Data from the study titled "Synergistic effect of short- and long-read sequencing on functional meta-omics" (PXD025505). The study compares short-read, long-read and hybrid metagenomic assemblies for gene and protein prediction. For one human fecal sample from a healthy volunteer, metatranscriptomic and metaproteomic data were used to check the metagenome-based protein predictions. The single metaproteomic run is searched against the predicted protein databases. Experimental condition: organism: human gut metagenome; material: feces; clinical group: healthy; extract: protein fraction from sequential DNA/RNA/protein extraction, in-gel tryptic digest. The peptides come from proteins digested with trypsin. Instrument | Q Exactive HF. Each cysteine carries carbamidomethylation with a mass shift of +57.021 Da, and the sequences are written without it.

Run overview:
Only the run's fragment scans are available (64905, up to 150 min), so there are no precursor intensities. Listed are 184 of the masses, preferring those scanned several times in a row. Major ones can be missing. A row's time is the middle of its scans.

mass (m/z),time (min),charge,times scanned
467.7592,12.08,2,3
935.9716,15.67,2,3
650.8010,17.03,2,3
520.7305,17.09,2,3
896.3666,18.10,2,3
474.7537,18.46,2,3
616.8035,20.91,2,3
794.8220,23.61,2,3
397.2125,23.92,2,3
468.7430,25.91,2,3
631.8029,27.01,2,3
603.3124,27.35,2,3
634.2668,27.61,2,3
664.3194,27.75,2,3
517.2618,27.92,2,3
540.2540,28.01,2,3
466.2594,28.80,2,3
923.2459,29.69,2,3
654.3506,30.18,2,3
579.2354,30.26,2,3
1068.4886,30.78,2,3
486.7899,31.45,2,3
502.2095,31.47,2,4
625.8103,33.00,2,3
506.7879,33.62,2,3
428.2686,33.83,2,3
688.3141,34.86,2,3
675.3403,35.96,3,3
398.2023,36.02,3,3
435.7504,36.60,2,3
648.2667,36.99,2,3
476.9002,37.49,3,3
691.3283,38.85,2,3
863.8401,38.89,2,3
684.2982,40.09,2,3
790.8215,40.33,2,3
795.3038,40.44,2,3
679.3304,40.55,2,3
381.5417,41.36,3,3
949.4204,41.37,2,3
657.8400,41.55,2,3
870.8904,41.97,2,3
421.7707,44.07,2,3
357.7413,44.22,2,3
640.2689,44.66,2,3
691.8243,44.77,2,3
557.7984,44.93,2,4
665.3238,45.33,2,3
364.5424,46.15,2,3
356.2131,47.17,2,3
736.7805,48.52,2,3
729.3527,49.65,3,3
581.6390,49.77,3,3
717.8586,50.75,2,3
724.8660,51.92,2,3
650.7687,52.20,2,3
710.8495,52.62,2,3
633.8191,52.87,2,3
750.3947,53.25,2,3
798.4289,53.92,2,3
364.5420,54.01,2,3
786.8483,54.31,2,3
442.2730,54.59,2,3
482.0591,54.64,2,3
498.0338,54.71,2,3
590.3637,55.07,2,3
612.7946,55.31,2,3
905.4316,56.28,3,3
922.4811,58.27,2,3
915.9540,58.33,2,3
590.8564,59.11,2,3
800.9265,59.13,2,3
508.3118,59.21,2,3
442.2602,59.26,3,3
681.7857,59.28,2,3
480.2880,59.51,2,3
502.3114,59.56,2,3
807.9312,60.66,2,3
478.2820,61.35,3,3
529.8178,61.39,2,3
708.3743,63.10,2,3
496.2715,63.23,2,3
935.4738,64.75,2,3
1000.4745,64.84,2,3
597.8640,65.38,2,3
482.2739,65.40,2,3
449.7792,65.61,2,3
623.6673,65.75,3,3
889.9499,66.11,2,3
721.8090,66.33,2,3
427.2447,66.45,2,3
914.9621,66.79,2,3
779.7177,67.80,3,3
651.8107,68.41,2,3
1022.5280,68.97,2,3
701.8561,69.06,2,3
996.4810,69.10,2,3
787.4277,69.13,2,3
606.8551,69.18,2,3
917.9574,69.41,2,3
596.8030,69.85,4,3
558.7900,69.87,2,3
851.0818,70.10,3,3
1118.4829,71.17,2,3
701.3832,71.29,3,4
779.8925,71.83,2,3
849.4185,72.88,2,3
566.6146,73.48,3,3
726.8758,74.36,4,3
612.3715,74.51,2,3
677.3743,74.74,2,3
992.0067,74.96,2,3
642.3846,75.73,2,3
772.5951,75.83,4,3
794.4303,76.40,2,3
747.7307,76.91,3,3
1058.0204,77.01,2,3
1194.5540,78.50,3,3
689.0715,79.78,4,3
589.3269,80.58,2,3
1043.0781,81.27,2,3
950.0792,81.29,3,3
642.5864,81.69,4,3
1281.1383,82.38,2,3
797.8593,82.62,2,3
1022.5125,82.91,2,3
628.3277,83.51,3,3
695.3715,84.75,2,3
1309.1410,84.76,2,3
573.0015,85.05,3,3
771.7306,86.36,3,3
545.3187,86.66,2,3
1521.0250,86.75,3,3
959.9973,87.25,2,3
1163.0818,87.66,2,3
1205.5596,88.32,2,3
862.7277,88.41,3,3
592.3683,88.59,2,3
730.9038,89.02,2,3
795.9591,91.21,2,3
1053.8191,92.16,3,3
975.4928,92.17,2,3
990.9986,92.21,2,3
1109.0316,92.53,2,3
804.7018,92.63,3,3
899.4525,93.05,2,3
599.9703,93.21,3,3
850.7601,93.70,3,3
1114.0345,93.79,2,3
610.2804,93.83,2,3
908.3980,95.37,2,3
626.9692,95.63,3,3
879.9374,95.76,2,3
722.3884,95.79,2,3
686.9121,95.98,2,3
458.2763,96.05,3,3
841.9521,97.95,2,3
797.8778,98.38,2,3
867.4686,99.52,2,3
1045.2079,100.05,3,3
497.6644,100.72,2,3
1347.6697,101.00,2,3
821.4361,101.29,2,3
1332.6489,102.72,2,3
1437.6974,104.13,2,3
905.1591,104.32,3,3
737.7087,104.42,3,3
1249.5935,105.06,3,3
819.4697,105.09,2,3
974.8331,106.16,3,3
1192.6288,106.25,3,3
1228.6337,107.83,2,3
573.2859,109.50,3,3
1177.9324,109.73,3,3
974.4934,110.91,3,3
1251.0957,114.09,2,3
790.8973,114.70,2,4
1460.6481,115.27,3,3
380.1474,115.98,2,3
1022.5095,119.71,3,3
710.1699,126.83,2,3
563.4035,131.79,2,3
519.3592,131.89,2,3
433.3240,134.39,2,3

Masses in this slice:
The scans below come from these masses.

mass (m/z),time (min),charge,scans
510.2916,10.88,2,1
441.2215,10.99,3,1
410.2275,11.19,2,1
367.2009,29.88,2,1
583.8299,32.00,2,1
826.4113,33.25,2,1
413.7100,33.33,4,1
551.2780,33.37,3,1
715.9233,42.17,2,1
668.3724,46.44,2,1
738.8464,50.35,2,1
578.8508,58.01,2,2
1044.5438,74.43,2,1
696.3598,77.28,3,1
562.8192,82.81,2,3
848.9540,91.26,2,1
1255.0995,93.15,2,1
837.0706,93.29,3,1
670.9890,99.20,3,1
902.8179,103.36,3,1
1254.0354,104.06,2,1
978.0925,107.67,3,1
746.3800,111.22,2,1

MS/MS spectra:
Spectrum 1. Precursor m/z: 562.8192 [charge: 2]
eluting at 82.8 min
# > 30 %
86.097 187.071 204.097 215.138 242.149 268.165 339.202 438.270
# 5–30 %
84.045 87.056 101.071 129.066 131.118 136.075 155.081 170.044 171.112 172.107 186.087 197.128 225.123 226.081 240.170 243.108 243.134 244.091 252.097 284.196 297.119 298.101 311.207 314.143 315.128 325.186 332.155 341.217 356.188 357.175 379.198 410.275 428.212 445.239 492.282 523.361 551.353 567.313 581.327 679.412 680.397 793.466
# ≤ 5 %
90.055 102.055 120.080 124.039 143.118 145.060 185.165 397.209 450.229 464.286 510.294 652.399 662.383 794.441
Interpretation: ELPGIAVIQNA
Chance of being right: 0.99
Not ruled out: none
Peak labels: Imm-E-H2O (84.045), Imm-L/I (86.097), Imm-N (87.056), y(1) (90.055), Imm-Q (101.071), a(1) (102.055), y(2)-H2O (186.087), y(2)-NH3 (187.071), y(2) (204.097), a(2) (215.138), b(2)-H2O (225.123), internal GIA (242.149), b(2) (243.134), internal LPG (268.165), internal IAV (284.196), y(3)-H2O (314.143), y(3)-NH3 (315.128), y(3) (332.155), internal PGIA (339.202), internal VIQ (341.217), b(4)-H2O (379.198), b(4) (397.209), y(4)-NH3 (428.212), internal PGIAV (438.270), y(4) (445.239), b(5)-H2O (492.282), b(5) (510.294), internal PGIAVI (551.353), b(6) (581.327), a(7) (652.399), b(7)-H2O (662.383), b(7) (680.397)

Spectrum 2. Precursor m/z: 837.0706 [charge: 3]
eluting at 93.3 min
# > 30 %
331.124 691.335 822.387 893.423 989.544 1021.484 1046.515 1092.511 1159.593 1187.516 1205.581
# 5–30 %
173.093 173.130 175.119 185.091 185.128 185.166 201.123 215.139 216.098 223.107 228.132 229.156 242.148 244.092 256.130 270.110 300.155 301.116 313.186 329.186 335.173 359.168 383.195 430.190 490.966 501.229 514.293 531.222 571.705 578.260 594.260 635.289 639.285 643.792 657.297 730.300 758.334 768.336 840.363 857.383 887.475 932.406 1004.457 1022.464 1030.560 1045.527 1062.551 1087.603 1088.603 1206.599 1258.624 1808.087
Interpretation: TNDVAGDGTTTATVLAQAMVNE[Methyl]GMK
Chance of being right: 0.45
Not ruled out: none
Peak labels: internal TA (173.093), internal TV-CO (173.130), internal LA (185.128), internal TV (201.123), b(2) (216.098), internal VAG (228.132), internal AGD (244.092), internal AGDG (301.116), internal LAQ (313.186), b(3) (331.124), y(3) (335.173), b(4) (430.190), b(5) (501.229), y(6) (691.335), b(8) (730.300), y(7) (822.387), y(8) (893.423), b(10) (932.406), y(9)-NH3 (1004.457), y(9) (1021.484), y(10) (1092.511), b(13)-H2O (1187.516), y(11) (1205.581)

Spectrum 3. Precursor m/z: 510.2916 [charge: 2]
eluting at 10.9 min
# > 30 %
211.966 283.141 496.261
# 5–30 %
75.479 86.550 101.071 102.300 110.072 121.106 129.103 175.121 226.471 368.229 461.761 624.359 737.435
Interpretation: PGQIKPHSR
Chance of being right: 0.99
Not ruled out: none
Peak labels: Imm-Q (101.071), Imm-H (110.072), y(1) (175.121), b(3) (283.141), y(8)(2+) (461.761), y(4) (496.261), y(5) (624.359), y(6) (737.435)

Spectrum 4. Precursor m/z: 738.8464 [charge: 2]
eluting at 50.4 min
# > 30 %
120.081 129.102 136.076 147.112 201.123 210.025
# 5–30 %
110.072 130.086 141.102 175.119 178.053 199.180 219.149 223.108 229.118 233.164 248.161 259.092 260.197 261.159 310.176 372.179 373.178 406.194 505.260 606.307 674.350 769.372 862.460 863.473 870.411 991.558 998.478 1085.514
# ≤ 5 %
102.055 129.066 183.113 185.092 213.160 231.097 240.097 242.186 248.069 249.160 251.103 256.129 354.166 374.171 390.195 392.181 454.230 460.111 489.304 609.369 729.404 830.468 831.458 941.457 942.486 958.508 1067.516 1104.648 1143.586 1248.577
Interpretation: DLYSGATYTVGSDK
Chance of being right: 0.99
Not ruled out: none
Peak labels: internal GA (129.066), y(1)-H2O (129.102), y(1)-NH3 (130.086), Imm-Y (136.076), y(1) (147.112), a(2) (201.123), internal YS-CO (223.108), b(2) (229.118), internal YS (251.103), b(3)-H2O (374.171), b(3) (392.181), y(4) (406.194), y(5) (505.260), y(6) (606.307), y(7) (769.372), y(8) (870.411), y(9) (941.457), y(10) (998.478), y(11) (1085.514), y(12) (1248.577)

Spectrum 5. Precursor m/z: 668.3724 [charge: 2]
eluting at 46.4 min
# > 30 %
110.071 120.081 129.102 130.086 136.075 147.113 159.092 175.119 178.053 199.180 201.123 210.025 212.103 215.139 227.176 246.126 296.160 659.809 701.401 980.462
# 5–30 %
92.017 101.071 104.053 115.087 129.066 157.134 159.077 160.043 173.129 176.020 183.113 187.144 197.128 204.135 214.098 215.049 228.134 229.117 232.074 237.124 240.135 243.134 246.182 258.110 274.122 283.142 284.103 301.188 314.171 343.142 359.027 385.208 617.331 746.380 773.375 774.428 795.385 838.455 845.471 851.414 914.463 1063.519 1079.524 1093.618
Interpretation: EIAAIHPNMIVK
Chance of being right: 0.90
Not ruled out: none
Peak labels: Imm-M (104.053), Imm-H (110.071), y(1)-H2O (129.102), y(1)-NH3 (130.086), y(1) (147.113), a(2) (215.139), b(2) (243.134), y(2) (246.182), b(3)-H2O (296.160), b(3) (314.171), internal PNM (343.142), b(4) (385.208), y(6) (701.401), y(7) (838.455), y(10) (1093.618)

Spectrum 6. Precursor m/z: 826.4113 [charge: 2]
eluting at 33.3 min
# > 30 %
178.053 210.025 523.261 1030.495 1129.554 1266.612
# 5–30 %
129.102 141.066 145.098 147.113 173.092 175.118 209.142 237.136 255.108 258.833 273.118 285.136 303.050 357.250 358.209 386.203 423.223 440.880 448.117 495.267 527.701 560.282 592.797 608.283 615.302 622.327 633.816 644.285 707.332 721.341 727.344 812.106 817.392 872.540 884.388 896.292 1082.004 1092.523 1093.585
Interpretation: GTNIHVGAENVHFEK
Chance of being right: 0.99
Not ruled out: none
Peak labels: y(1)-H2O (129.102), b(2)-H2O (141.066), y(1) (147.113), internal HV (237.136), b(3)-H2O (255.108), b(3) (273.118), internal HF (285.136), a(4) (358.209), b(4) (386.203), y(3) (423.223), a(5) (495.267), b(5) (523.261), y(4) (560.282), b(12)(2+) (615.302), b(6) (622.327), y(11)(2+) (633.816), prec-H2O(2+) (817.392), y(9) (1030.495), b(11) (1092.523), y(10) (1129.554), y(11) (1266.612)

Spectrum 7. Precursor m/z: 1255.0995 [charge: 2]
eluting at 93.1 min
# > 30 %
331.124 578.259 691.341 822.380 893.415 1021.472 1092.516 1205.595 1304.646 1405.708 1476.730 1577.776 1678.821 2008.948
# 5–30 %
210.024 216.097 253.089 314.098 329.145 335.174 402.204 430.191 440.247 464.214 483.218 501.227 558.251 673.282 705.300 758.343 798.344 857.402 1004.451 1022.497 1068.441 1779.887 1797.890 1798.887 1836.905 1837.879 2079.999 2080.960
Interpretation: unidentified

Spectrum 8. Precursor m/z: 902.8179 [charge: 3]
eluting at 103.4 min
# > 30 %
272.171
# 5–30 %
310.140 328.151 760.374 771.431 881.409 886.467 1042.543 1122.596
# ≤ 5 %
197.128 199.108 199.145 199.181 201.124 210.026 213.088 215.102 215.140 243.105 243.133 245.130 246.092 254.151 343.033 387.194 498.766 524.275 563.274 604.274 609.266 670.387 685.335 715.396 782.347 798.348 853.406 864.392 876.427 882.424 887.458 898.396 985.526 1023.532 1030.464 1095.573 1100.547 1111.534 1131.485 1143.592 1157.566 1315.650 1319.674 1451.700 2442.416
Interpretation: unknown

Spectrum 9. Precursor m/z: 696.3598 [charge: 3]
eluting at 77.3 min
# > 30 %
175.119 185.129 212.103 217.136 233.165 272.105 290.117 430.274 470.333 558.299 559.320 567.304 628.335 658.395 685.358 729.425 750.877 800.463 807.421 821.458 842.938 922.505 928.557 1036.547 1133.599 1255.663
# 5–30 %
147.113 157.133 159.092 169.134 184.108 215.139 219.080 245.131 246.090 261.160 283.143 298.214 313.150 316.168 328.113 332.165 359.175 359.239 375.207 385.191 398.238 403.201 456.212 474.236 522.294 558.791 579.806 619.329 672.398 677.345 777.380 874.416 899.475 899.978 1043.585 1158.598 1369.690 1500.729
Interpretation: ASMLAIMNPDDKAGLEAALR
Chance of being right: 0.99
Not ruled out: none
Peak labels: internal LA-CO (157.133), y(1) (175.119), internal NP-CO (184.108), internal LA (185.129), internal NP (212.103), internal ML-CO (217.136), internal SM (219.080), internal ML (245.131), internal MN (246.090), b(3)-H2O (272.105), b(3) (290.117), internal LAI (298.214), internal MLA (316.168), internal PDD (328.113), internal SML (332.165), internal IMN (359.175), y(3) (359.239), a(4) (375.207), b(4)-H2O (385.191), b(4) (403.201), y(4) (430.274), b(5) (474.236), y(10)(2+) (522.294), y(5) (559.320), y(11)(2+) (579.806), y(12)-H2O(2+) (619.329), y(12)(2+) (628.335), y(6) (672.398), y(13)(2+) (685.358), y(7) (729.425), y(14)(2+) (750.877), y(8) (800.463), y(15)(2+) (807.421), y(16)(2+) (842.938), y(17)(2+) (899.475), y(17)(2+) iso1 (899.978), y(9) (928.557), y(10) (1043.585), y(11) (1158.598), y(12) (1255.663)

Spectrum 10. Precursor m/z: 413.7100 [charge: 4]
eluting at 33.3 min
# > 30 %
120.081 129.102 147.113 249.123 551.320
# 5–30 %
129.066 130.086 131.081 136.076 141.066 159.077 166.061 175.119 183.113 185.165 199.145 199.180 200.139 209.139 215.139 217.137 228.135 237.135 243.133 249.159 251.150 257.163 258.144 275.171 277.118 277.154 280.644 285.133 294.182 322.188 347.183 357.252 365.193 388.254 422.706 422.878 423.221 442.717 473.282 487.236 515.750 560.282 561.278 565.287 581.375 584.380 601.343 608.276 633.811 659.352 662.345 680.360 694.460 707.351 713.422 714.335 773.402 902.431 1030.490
Same neutral mass as scan 6, in a different charge state and at about the same time. Recurring here: that scan's y(1), y(3), y(4), y(9) and y(11)(2+).
Interpretation: GTNIHVGAENVHFEK
Chance of being right: 0.99
Not ruled out: none
Peak labels: Imm-F (120.081), y(1)-H2O (129.102), y(1)-NH3 (130.086), a(2) (131.081), b(2)-H2O (141.066), y(1) (147.113), b(2) (159.077), internal VGA (228.135), y(2)-H2O (258.144), y(4)(2+) (280.644), internal NIH (365.193), y(11)(3+) (422.878), y(3) (423.221), y(7)-H2O(2+) (442.717), y(8)(2+) (487.236), y(9)(2+) (515.750), y(4) (560.282), y(10)(2+) (565.287), y(11)(2+) (633.811), y(5) (659.352), y(6) (773.402), y(7) (902.431), y(9) (1030.490)

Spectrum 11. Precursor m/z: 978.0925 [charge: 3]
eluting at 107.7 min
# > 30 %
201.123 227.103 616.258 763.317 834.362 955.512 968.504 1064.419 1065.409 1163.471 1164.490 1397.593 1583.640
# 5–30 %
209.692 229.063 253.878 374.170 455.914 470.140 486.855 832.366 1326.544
Interpretation: NMPEFSEELASLADAYVDDAFGSCHR isolated at M+1
Chance of being right: 0.70
Not ruled out: NM[Oxidation]PEFSQDLASLADAYVDDAFGSCHR (confidence 0.20)
Peak labels, assuming the first: internal SL (201.123), internal PE (227.103), b(2)-NH3 (229.063), internal PEF (374.170), y(5) (616.258), y(6) (763.317), y(7) (834.362), y(9) (1064.419), y(10) (1163.471), y(11) (1326.544), y(12) (1397.593), y(14) (1583.640)

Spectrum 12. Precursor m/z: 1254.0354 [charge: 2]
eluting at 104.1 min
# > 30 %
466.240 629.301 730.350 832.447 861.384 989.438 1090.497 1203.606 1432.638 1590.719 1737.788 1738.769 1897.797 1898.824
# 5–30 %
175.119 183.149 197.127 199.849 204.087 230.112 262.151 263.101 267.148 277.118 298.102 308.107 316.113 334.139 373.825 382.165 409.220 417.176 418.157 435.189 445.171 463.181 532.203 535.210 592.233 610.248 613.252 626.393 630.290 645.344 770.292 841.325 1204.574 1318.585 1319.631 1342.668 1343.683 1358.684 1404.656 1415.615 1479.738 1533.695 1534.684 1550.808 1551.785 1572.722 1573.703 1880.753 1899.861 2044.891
Interpretation: EADFFCFGTNDLTQMTYGFSR
Chance of being right: 0.99
Not ruled out: none
Peak labels: y(1) (175.119), internal TQ (230.112), y(2) (262.151), internal DF (263.101), b(3)-H2O (298.102), internal FC (308.107), b(3) (316.113), internal ADF (334.139), y(3) (409.220), a(4) (435.189), b(4)-H2O (445.171), b(4) (463.181), y(4) (466.240), b(5)-H2O (592.233), b(5) (610.248), y(5) (629.301), y(6) (730.350), b(6) (770.292), y(7) (861.384), y(8) (989.438), y(9) (1090.497), y(12)-NH3 (1415.615), y(12) (1432.638), y(13) (1533.695), y(14)-H2O (1572.722), y(14)-NH3 (1573.703), y(14) (1590.719), y(15) (1737.788), y(16) (1897.797), y(17) (2044.891)

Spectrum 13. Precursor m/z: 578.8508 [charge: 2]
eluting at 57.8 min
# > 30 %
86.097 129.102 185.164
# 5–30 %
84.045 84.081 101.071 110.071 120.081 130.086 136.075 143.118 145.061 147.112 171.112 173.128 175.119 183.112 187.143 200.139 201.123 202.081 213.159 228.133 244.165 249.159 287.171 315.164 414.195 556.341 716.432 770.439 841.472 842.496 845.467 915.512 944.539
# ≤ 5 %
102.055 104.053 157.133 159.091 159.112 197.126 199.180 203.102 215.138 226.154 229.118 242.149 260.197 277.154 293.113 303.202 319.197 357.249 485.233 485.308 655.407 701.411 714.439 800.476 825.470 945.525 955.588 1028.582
Interpretation: KLDVGDIIGVK
Chance of being right: 0.99
Not ruled out: none
Peak labels: Imm-K-NH3 (84.081), Imm-L/I (86.097), y(1)-H2O (129.102), y(1)-NH3 (130.086), y(1) (147.112), y(3) (303.202), y(7) (701.411), y(8) (800.476), y(9) (915.512), y(10) (1028.582)

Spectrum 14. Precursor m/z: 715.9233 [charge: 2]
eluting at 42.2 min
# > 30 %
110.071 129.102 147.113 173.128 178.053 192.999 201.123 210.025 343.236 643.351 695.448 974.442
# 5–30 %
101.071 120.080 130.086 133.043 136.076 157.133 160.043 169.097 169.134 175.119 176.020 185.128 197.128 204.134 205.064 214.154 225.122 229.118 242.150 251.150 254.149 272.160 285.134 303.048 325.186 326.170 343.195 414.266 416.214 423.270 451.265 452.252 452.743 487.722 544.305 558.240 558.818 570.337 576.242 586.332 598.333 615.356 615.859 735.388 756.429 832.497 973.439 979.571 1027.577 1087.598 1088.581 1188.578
Interpretation: TVLHFHPALAPVK isolated at M+1
Chance of being right: 0.99
Not ruled out: none
Peak labels: Imm-H (110.071), Imm-F (120.080), y(1)-H2O (129.102), y(1)-NH3 (130.086), y(1) (147.113), a(2) (173.128), b(2) (201.123), y(3) (343.236), y(4) (414.266), a(4) (423.270), b(4) (451.265), b(8)(2+) (452.252), b(10)(2+) (544.305), y(10)(2+) (558.818), a(5) (570.337), b(5) (598.333), y(11)(2+) (615.356), y(11)(2+) iso1 (615.859), y(7) (695.448), b(6) (735.388), y(8) (832.497), y(9) (979.571), b(10) (1087.598)

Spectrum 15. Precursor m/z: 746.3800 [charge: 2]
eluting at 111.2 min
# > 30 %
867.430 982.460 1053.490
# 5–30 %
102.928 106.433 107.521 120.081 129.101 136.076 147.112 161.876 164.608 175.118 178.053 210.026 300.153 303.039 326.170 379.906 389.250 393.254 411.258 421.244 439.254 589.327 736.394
Interpretation: [Gln->pyro-Glu]-QLTIADMFAETIR
Chance of being right: 0.99
Not ruled out: none
Peak labels: Imm-F (120.081), y(1) (175.118), internal IAD (300.153), b(3) (326.170), y(3) (389.250), a(4) (411.258), b(4)-H2O (421.244), b(4) (439.254), y(5) (589.327), y(6) (736.394), y(7) (867.430), y(8) (982.460), y(9) (1053.490)

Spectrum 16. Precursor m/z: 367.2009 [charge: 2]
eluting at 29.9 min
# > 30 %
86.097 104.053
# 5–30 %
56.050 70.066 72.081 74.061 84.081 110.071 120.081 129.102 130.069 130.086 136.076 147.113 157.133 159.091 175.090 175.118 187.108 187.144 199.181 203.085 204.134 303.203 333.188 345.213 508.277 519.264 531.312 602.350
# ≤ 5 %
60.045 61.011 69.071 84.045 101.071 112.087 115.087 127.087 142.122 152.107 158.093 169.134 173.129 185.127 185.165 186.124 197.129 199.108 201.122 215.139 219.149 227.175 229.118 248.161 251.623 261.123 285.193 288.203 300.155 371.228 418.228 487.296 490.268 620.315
Interpretation: MALDVGK
Chance of being right: 0.98
Not ruled out: none
Peak labels: Imm-V (72.081), Imm-K-NH3 (84.081), Imm-L/I (86.097), Imm-M (104.053), y(1)-H2O (129.102), y(1)-NH3 (130.086), y(1) (147.113), internal AL-CO (157.133), a(2) (175.090), internal AL (185.127), y(2)-H2O (186.124), y(2)-NH3 (187.108), internal LD-CO (201.122), b(2) (203.085), y(2) (204.134), internal LD (229.118), y(3)-H2O (285.193), internal ALD (300.155), y(3) (303.203), y(4) (418.228), y(5) (531.312), y(6) (602.350)

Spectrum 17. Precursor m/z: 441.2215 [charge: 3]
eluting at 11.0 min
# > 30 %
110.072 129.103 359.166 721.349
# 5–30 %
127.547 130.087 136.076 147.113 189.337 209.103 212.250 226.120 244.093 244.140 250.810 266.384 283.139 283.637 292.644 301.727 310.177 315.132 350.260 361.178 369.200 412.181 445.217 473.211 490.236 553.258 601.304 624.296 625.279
Interpretation: SRDNKPANEYK
Chance of being right: 0.99
Not ruled out: none
Peak labels: y(1)-H2O (129.103), y(1)-NH3 (130.087), Imm-Y (136.076), y(1) (147.113), internal NE (244.093), b(2) (244.140), internal PAN (283.139), b(5)-NH3(2+) (292.644), y(2) (310.177), b(3) (359.166), y(6)(2+) (361.178), internal PANE (412.181), a(4) (445.217), b(4) (473.211), y(4) (553.258), b(5) (601.304), y(5) (624.296), y(6) (721.349)

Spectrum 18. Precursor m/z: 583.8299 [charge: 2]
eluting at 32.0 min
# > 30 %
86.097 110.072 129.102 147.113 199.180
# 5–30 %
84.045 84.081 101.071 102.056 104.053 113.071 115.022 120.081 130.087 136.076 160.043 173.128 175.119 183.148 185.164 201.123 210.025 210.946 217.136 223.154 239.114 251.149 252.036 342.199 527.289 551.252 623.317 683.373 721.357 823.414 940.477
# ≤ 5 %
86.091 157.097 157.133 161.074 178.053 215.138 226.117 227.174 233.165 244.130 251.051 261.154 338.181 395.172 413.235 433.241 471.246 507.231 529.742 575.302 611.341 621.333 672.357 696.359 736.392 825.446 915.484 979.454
Interpretation: LLDAAHITANK
Chance of being right: 0.99
Not ruled out: none
Peak labels: Imm-K-NH3 (84.081), Imm-L/I (86.097), Imm-H (110.072), y(1)-H2O (129.102), y(1)-NH3 (130.087), y(1) (147.113), a(2) (199.180), b(2) (227.174), y(2)-NH3 (244.130), y(2) (261.154), b(3) (342.199), b(4) (413.235), y(4) (433.241), y(10)(2+) (527.289), prec-NH3(2+) (575.302), b(6) (621.333), y(6) (683.373), y(7)-H2O (736.392), y(8) (825.446), y(9) (940.477)

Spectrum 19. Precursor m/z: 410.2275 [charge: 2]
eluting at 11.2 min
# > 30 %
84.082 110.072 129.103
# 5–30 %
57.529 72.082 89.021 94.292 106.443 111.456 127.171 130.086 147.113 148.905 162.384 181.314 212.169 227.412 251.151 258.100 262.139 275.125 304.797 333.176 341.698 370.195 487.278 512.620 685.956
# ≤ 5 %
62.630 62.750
Interpretation: HHLVADK
Chance of being right: 0.85
Not ruled out: none
Peak labels: Imm-V (72.082), Imm-K-NH3 (84.082), Imm-H (110.072), y(1)-H2O (129.103), y(1)-NH3 (130.086), y(1) (147.113), internal HL (251.151), y(2) (262.139), b(2) (275.125), y(3) (333.176), y(6)(2+) (341.698), b(3)-H2O (370.195), b(4) (487.278)

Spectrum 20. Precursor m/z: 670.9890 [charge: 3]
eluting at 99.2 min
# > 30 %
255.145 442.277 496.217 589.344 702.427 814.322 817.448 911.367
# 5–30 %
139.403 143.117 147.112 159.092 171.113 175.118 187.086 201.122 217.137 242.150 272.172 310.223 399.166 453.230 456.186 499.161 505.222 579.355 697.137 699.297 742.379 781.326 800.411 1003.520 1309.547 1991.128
Interpretation: MAIHMDDPPWDIFGLPR
Chance of being right: 0.99
Not ruled out: none
Peak labels: internal GL-CO (143.117), Imm-W (159.092), internal GL (171.113), y(1) (175.118), y(2)-NH3 (255.145), y(2) (272.172), internal PWD (399.166), y(4) (442.277), b(4) (453.230), b(8)(2+) (456.186), internal DPPW (496.217), internal HMDD (499.161), y(5) (589.344), b(6) (699.297), y(6) (702.427), b(7) (814.322), y(7) (817.448), b(8) (911.367), y(8) (1003.520), b(11) (1309.547)

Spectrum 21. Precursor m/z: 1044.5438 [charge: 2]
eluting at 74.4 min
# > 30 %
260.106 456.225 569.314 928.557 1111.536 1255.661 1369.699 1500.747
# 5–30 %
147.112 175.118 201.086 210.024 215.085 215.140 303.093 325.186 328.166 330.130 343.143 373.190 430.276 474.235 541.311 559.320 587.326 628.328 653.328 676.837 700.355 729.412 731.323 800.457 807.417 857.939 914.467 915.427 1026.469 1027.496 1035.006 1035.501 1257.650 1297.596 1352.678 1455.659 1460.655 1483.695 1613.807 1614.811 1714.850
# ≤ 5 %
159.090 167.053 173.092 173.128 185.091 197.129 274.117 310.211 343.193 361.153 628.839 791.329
Interpretation: ASMLAIMNPDDKAGLEAALR isolated at M+1
Chance of being right: 0.90
Not ruled out: ASMALIMNPDDKAGLEAALR isolated at M+1 (confidence 0.05)
Peak labels, assuming the first: internal EA-CO (173.092), y(1) (175.118), internal EA (201.086), internal MNP (343.143), y(4) (430.276), b(5)-H2O (456.225), b(5) (474.235), y(5)-H2O (541.311), y(5) (559.320), b(6)-H2O (569.314), b(6) (587.326), y(12)(2+) (628.328), y(13)-NH3(2+) (676.837), b(7)-H2O (700.355), y(7) (729.412), y(8) (800.457), y(15)(2+) (807.417), y(9) (928.557), b(10)-H2O (1026.469), y(12) (1255.661), y(13)-NH3 (1352.678), y(13) (1369.699), y(14)-NH3 (1483.695), y(14) (1500.747), y(15) (1613.807), y(15) iso1 (1614.811)

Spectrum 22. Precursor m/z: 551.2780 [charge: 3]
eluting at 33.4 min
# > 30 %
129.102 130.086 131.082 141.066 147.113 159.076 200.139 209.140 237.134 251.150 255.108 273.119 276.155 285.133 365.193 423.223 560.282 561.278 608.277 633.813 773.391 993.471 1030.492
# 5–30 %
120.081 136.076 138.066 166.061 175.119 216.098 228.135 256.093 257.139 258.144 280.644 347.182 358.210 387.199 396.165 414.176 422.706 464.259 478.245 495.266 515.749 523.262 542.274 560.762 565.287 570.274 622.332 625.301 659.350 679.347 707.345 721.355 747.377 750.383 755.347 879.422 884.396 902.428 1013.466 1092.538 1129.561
The same neutral mass as scan 10, in a different charge state and at about the same time. Shared peaks include that scan's y(4)(2+), y(5), y(6), y(7), y(9), y(9)(2+), y(10)(2+) and y(11)(2+).
Interpretation: GTNIHVGAENVHFEK
Chance of being right: 0.99
Not ruled out: none
Peak labels: Imm-F (120.081), y(1)-H2O (129.102), y(1)-NH3 (130.086), a(2) (131.082), b(2)-H2O (141.066), y(1) (147.113), b(2) (159.076), internal NI-CO (200.139), internal HV-CO (209.140), internal TN (216.098), internal NI (228.135), internal HV (237.134), internal IH (251.150), b(3)-H2O (255.108), b(3)-NH3 (256.093), internal HF-CO (257.139), y(2)-H2O (258.144), b(3) (273.119), y(2) (276.155), y(4)(2+) (280.644), internal HF (285.133), internal NIH (365.193), y(6)(2+) (387.199), internal HFE-H2O (396.165), internal HFE (414.176), y(3) (423.223), internal NIHV (464.259), a(5) (495.266), y(9)(2+) (515.749), b(5) (523.262), y(4)-H2O (542.274), y(4) (560.282), y(10)(2+) (565.287), b(6) (622.332), y(11)-NH3(2+) (625.301), y(11)(2+) (633.813), y(5) (659.350), b(7) (679.347), y(13)(2+) (747.377), b(8) (750.383), y(6) (773.391), b(9) (879.422), y(7) (902.428), b(10) (993.471), y(9)-NH3 (1013.466), y(9) (1030.492), b(11) (1092.538), y(10) (1129.561)

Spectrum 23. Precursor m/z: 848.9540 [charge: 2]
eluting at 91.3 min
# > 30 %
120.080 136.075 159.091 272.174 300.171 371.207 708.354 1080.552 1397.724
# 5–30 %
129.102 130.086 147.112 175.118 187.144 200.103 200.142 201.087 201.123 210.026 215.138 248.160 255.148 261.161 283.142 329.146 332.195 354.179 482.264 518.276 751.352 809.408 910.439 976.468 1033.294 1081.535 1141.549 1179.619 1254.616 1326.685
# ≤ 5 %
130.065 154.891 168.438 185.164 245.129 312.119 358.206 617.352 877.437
Interpretation: WIAFVGITTPESFTK
Chance of being right: 0.99
Not ruled out: none
Peak labels: Imm-F (120.080), y(1)-H2O (129.102), y(1)-NH3 (130.086), y(1) (147.112), Imm-W (159.091), internal IT-CO (187.144), internal IT (215.138), y(2) (248.160), a(2) (272.174), b(2) (300.171), internal IAF (332.195), b(3) (371.207), y(4) (482.264), b(4) (518.276), b(5) (617.352), y(6) (708.354), y(7) (809.408), y(8) (910.439), y(10) (1080.552), y(11) (1179.619), y(12) (1326.685), y(13) (1397.724)

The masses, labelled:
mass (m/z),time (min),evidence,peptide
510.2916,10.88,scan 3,PGQIKPHSR
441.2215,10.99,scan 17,SRDNKPANEYK
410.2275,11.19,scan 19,HHLVADK
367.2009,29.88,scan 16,MALDVGK
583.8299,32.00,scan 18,LLDAAHITANK
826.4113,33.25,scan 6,GTNIHVGAENVHFEK
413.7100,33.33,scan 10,GTNIHVGAENVHFEK
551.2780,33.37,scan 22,GTNIHVGAENVHFEK
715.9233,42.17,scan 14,TVLHFHPALAPVK isolated at M+1
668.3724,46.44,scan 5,EIAAIHPNMIVK
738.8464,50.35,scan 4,DLYSGATYTVGSDK
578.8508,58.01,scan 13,KLDVGDIIGVK
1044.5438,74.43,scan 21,ASMLAIMNPDDKAGLEAALR isolated at M+1
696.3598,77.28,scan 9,ASMLAIMNPDDKAGLEAALR
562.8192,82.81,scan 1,ELPGIAVIQNA
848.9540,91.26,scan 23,WIAFVGITTPESFTK
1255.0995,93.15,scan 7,unknown
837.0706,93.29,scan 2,TNDVAGDGTTTATVLAQAMVNE[Methyl]GMK (only a guess)
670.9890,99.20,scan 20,MAIHMDDPPWDIFGLPR
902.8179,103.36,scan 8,unknown
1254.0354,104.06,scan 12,EADFFCFGTNDLTQMTYGFSR
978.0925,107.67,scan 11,NMPEFSEELASLADAYVDDAFGSCHR isolated at M+1 (uncertain)
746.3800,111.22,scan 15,[Gln->pyro-Glu]-QLTIADMFAETIR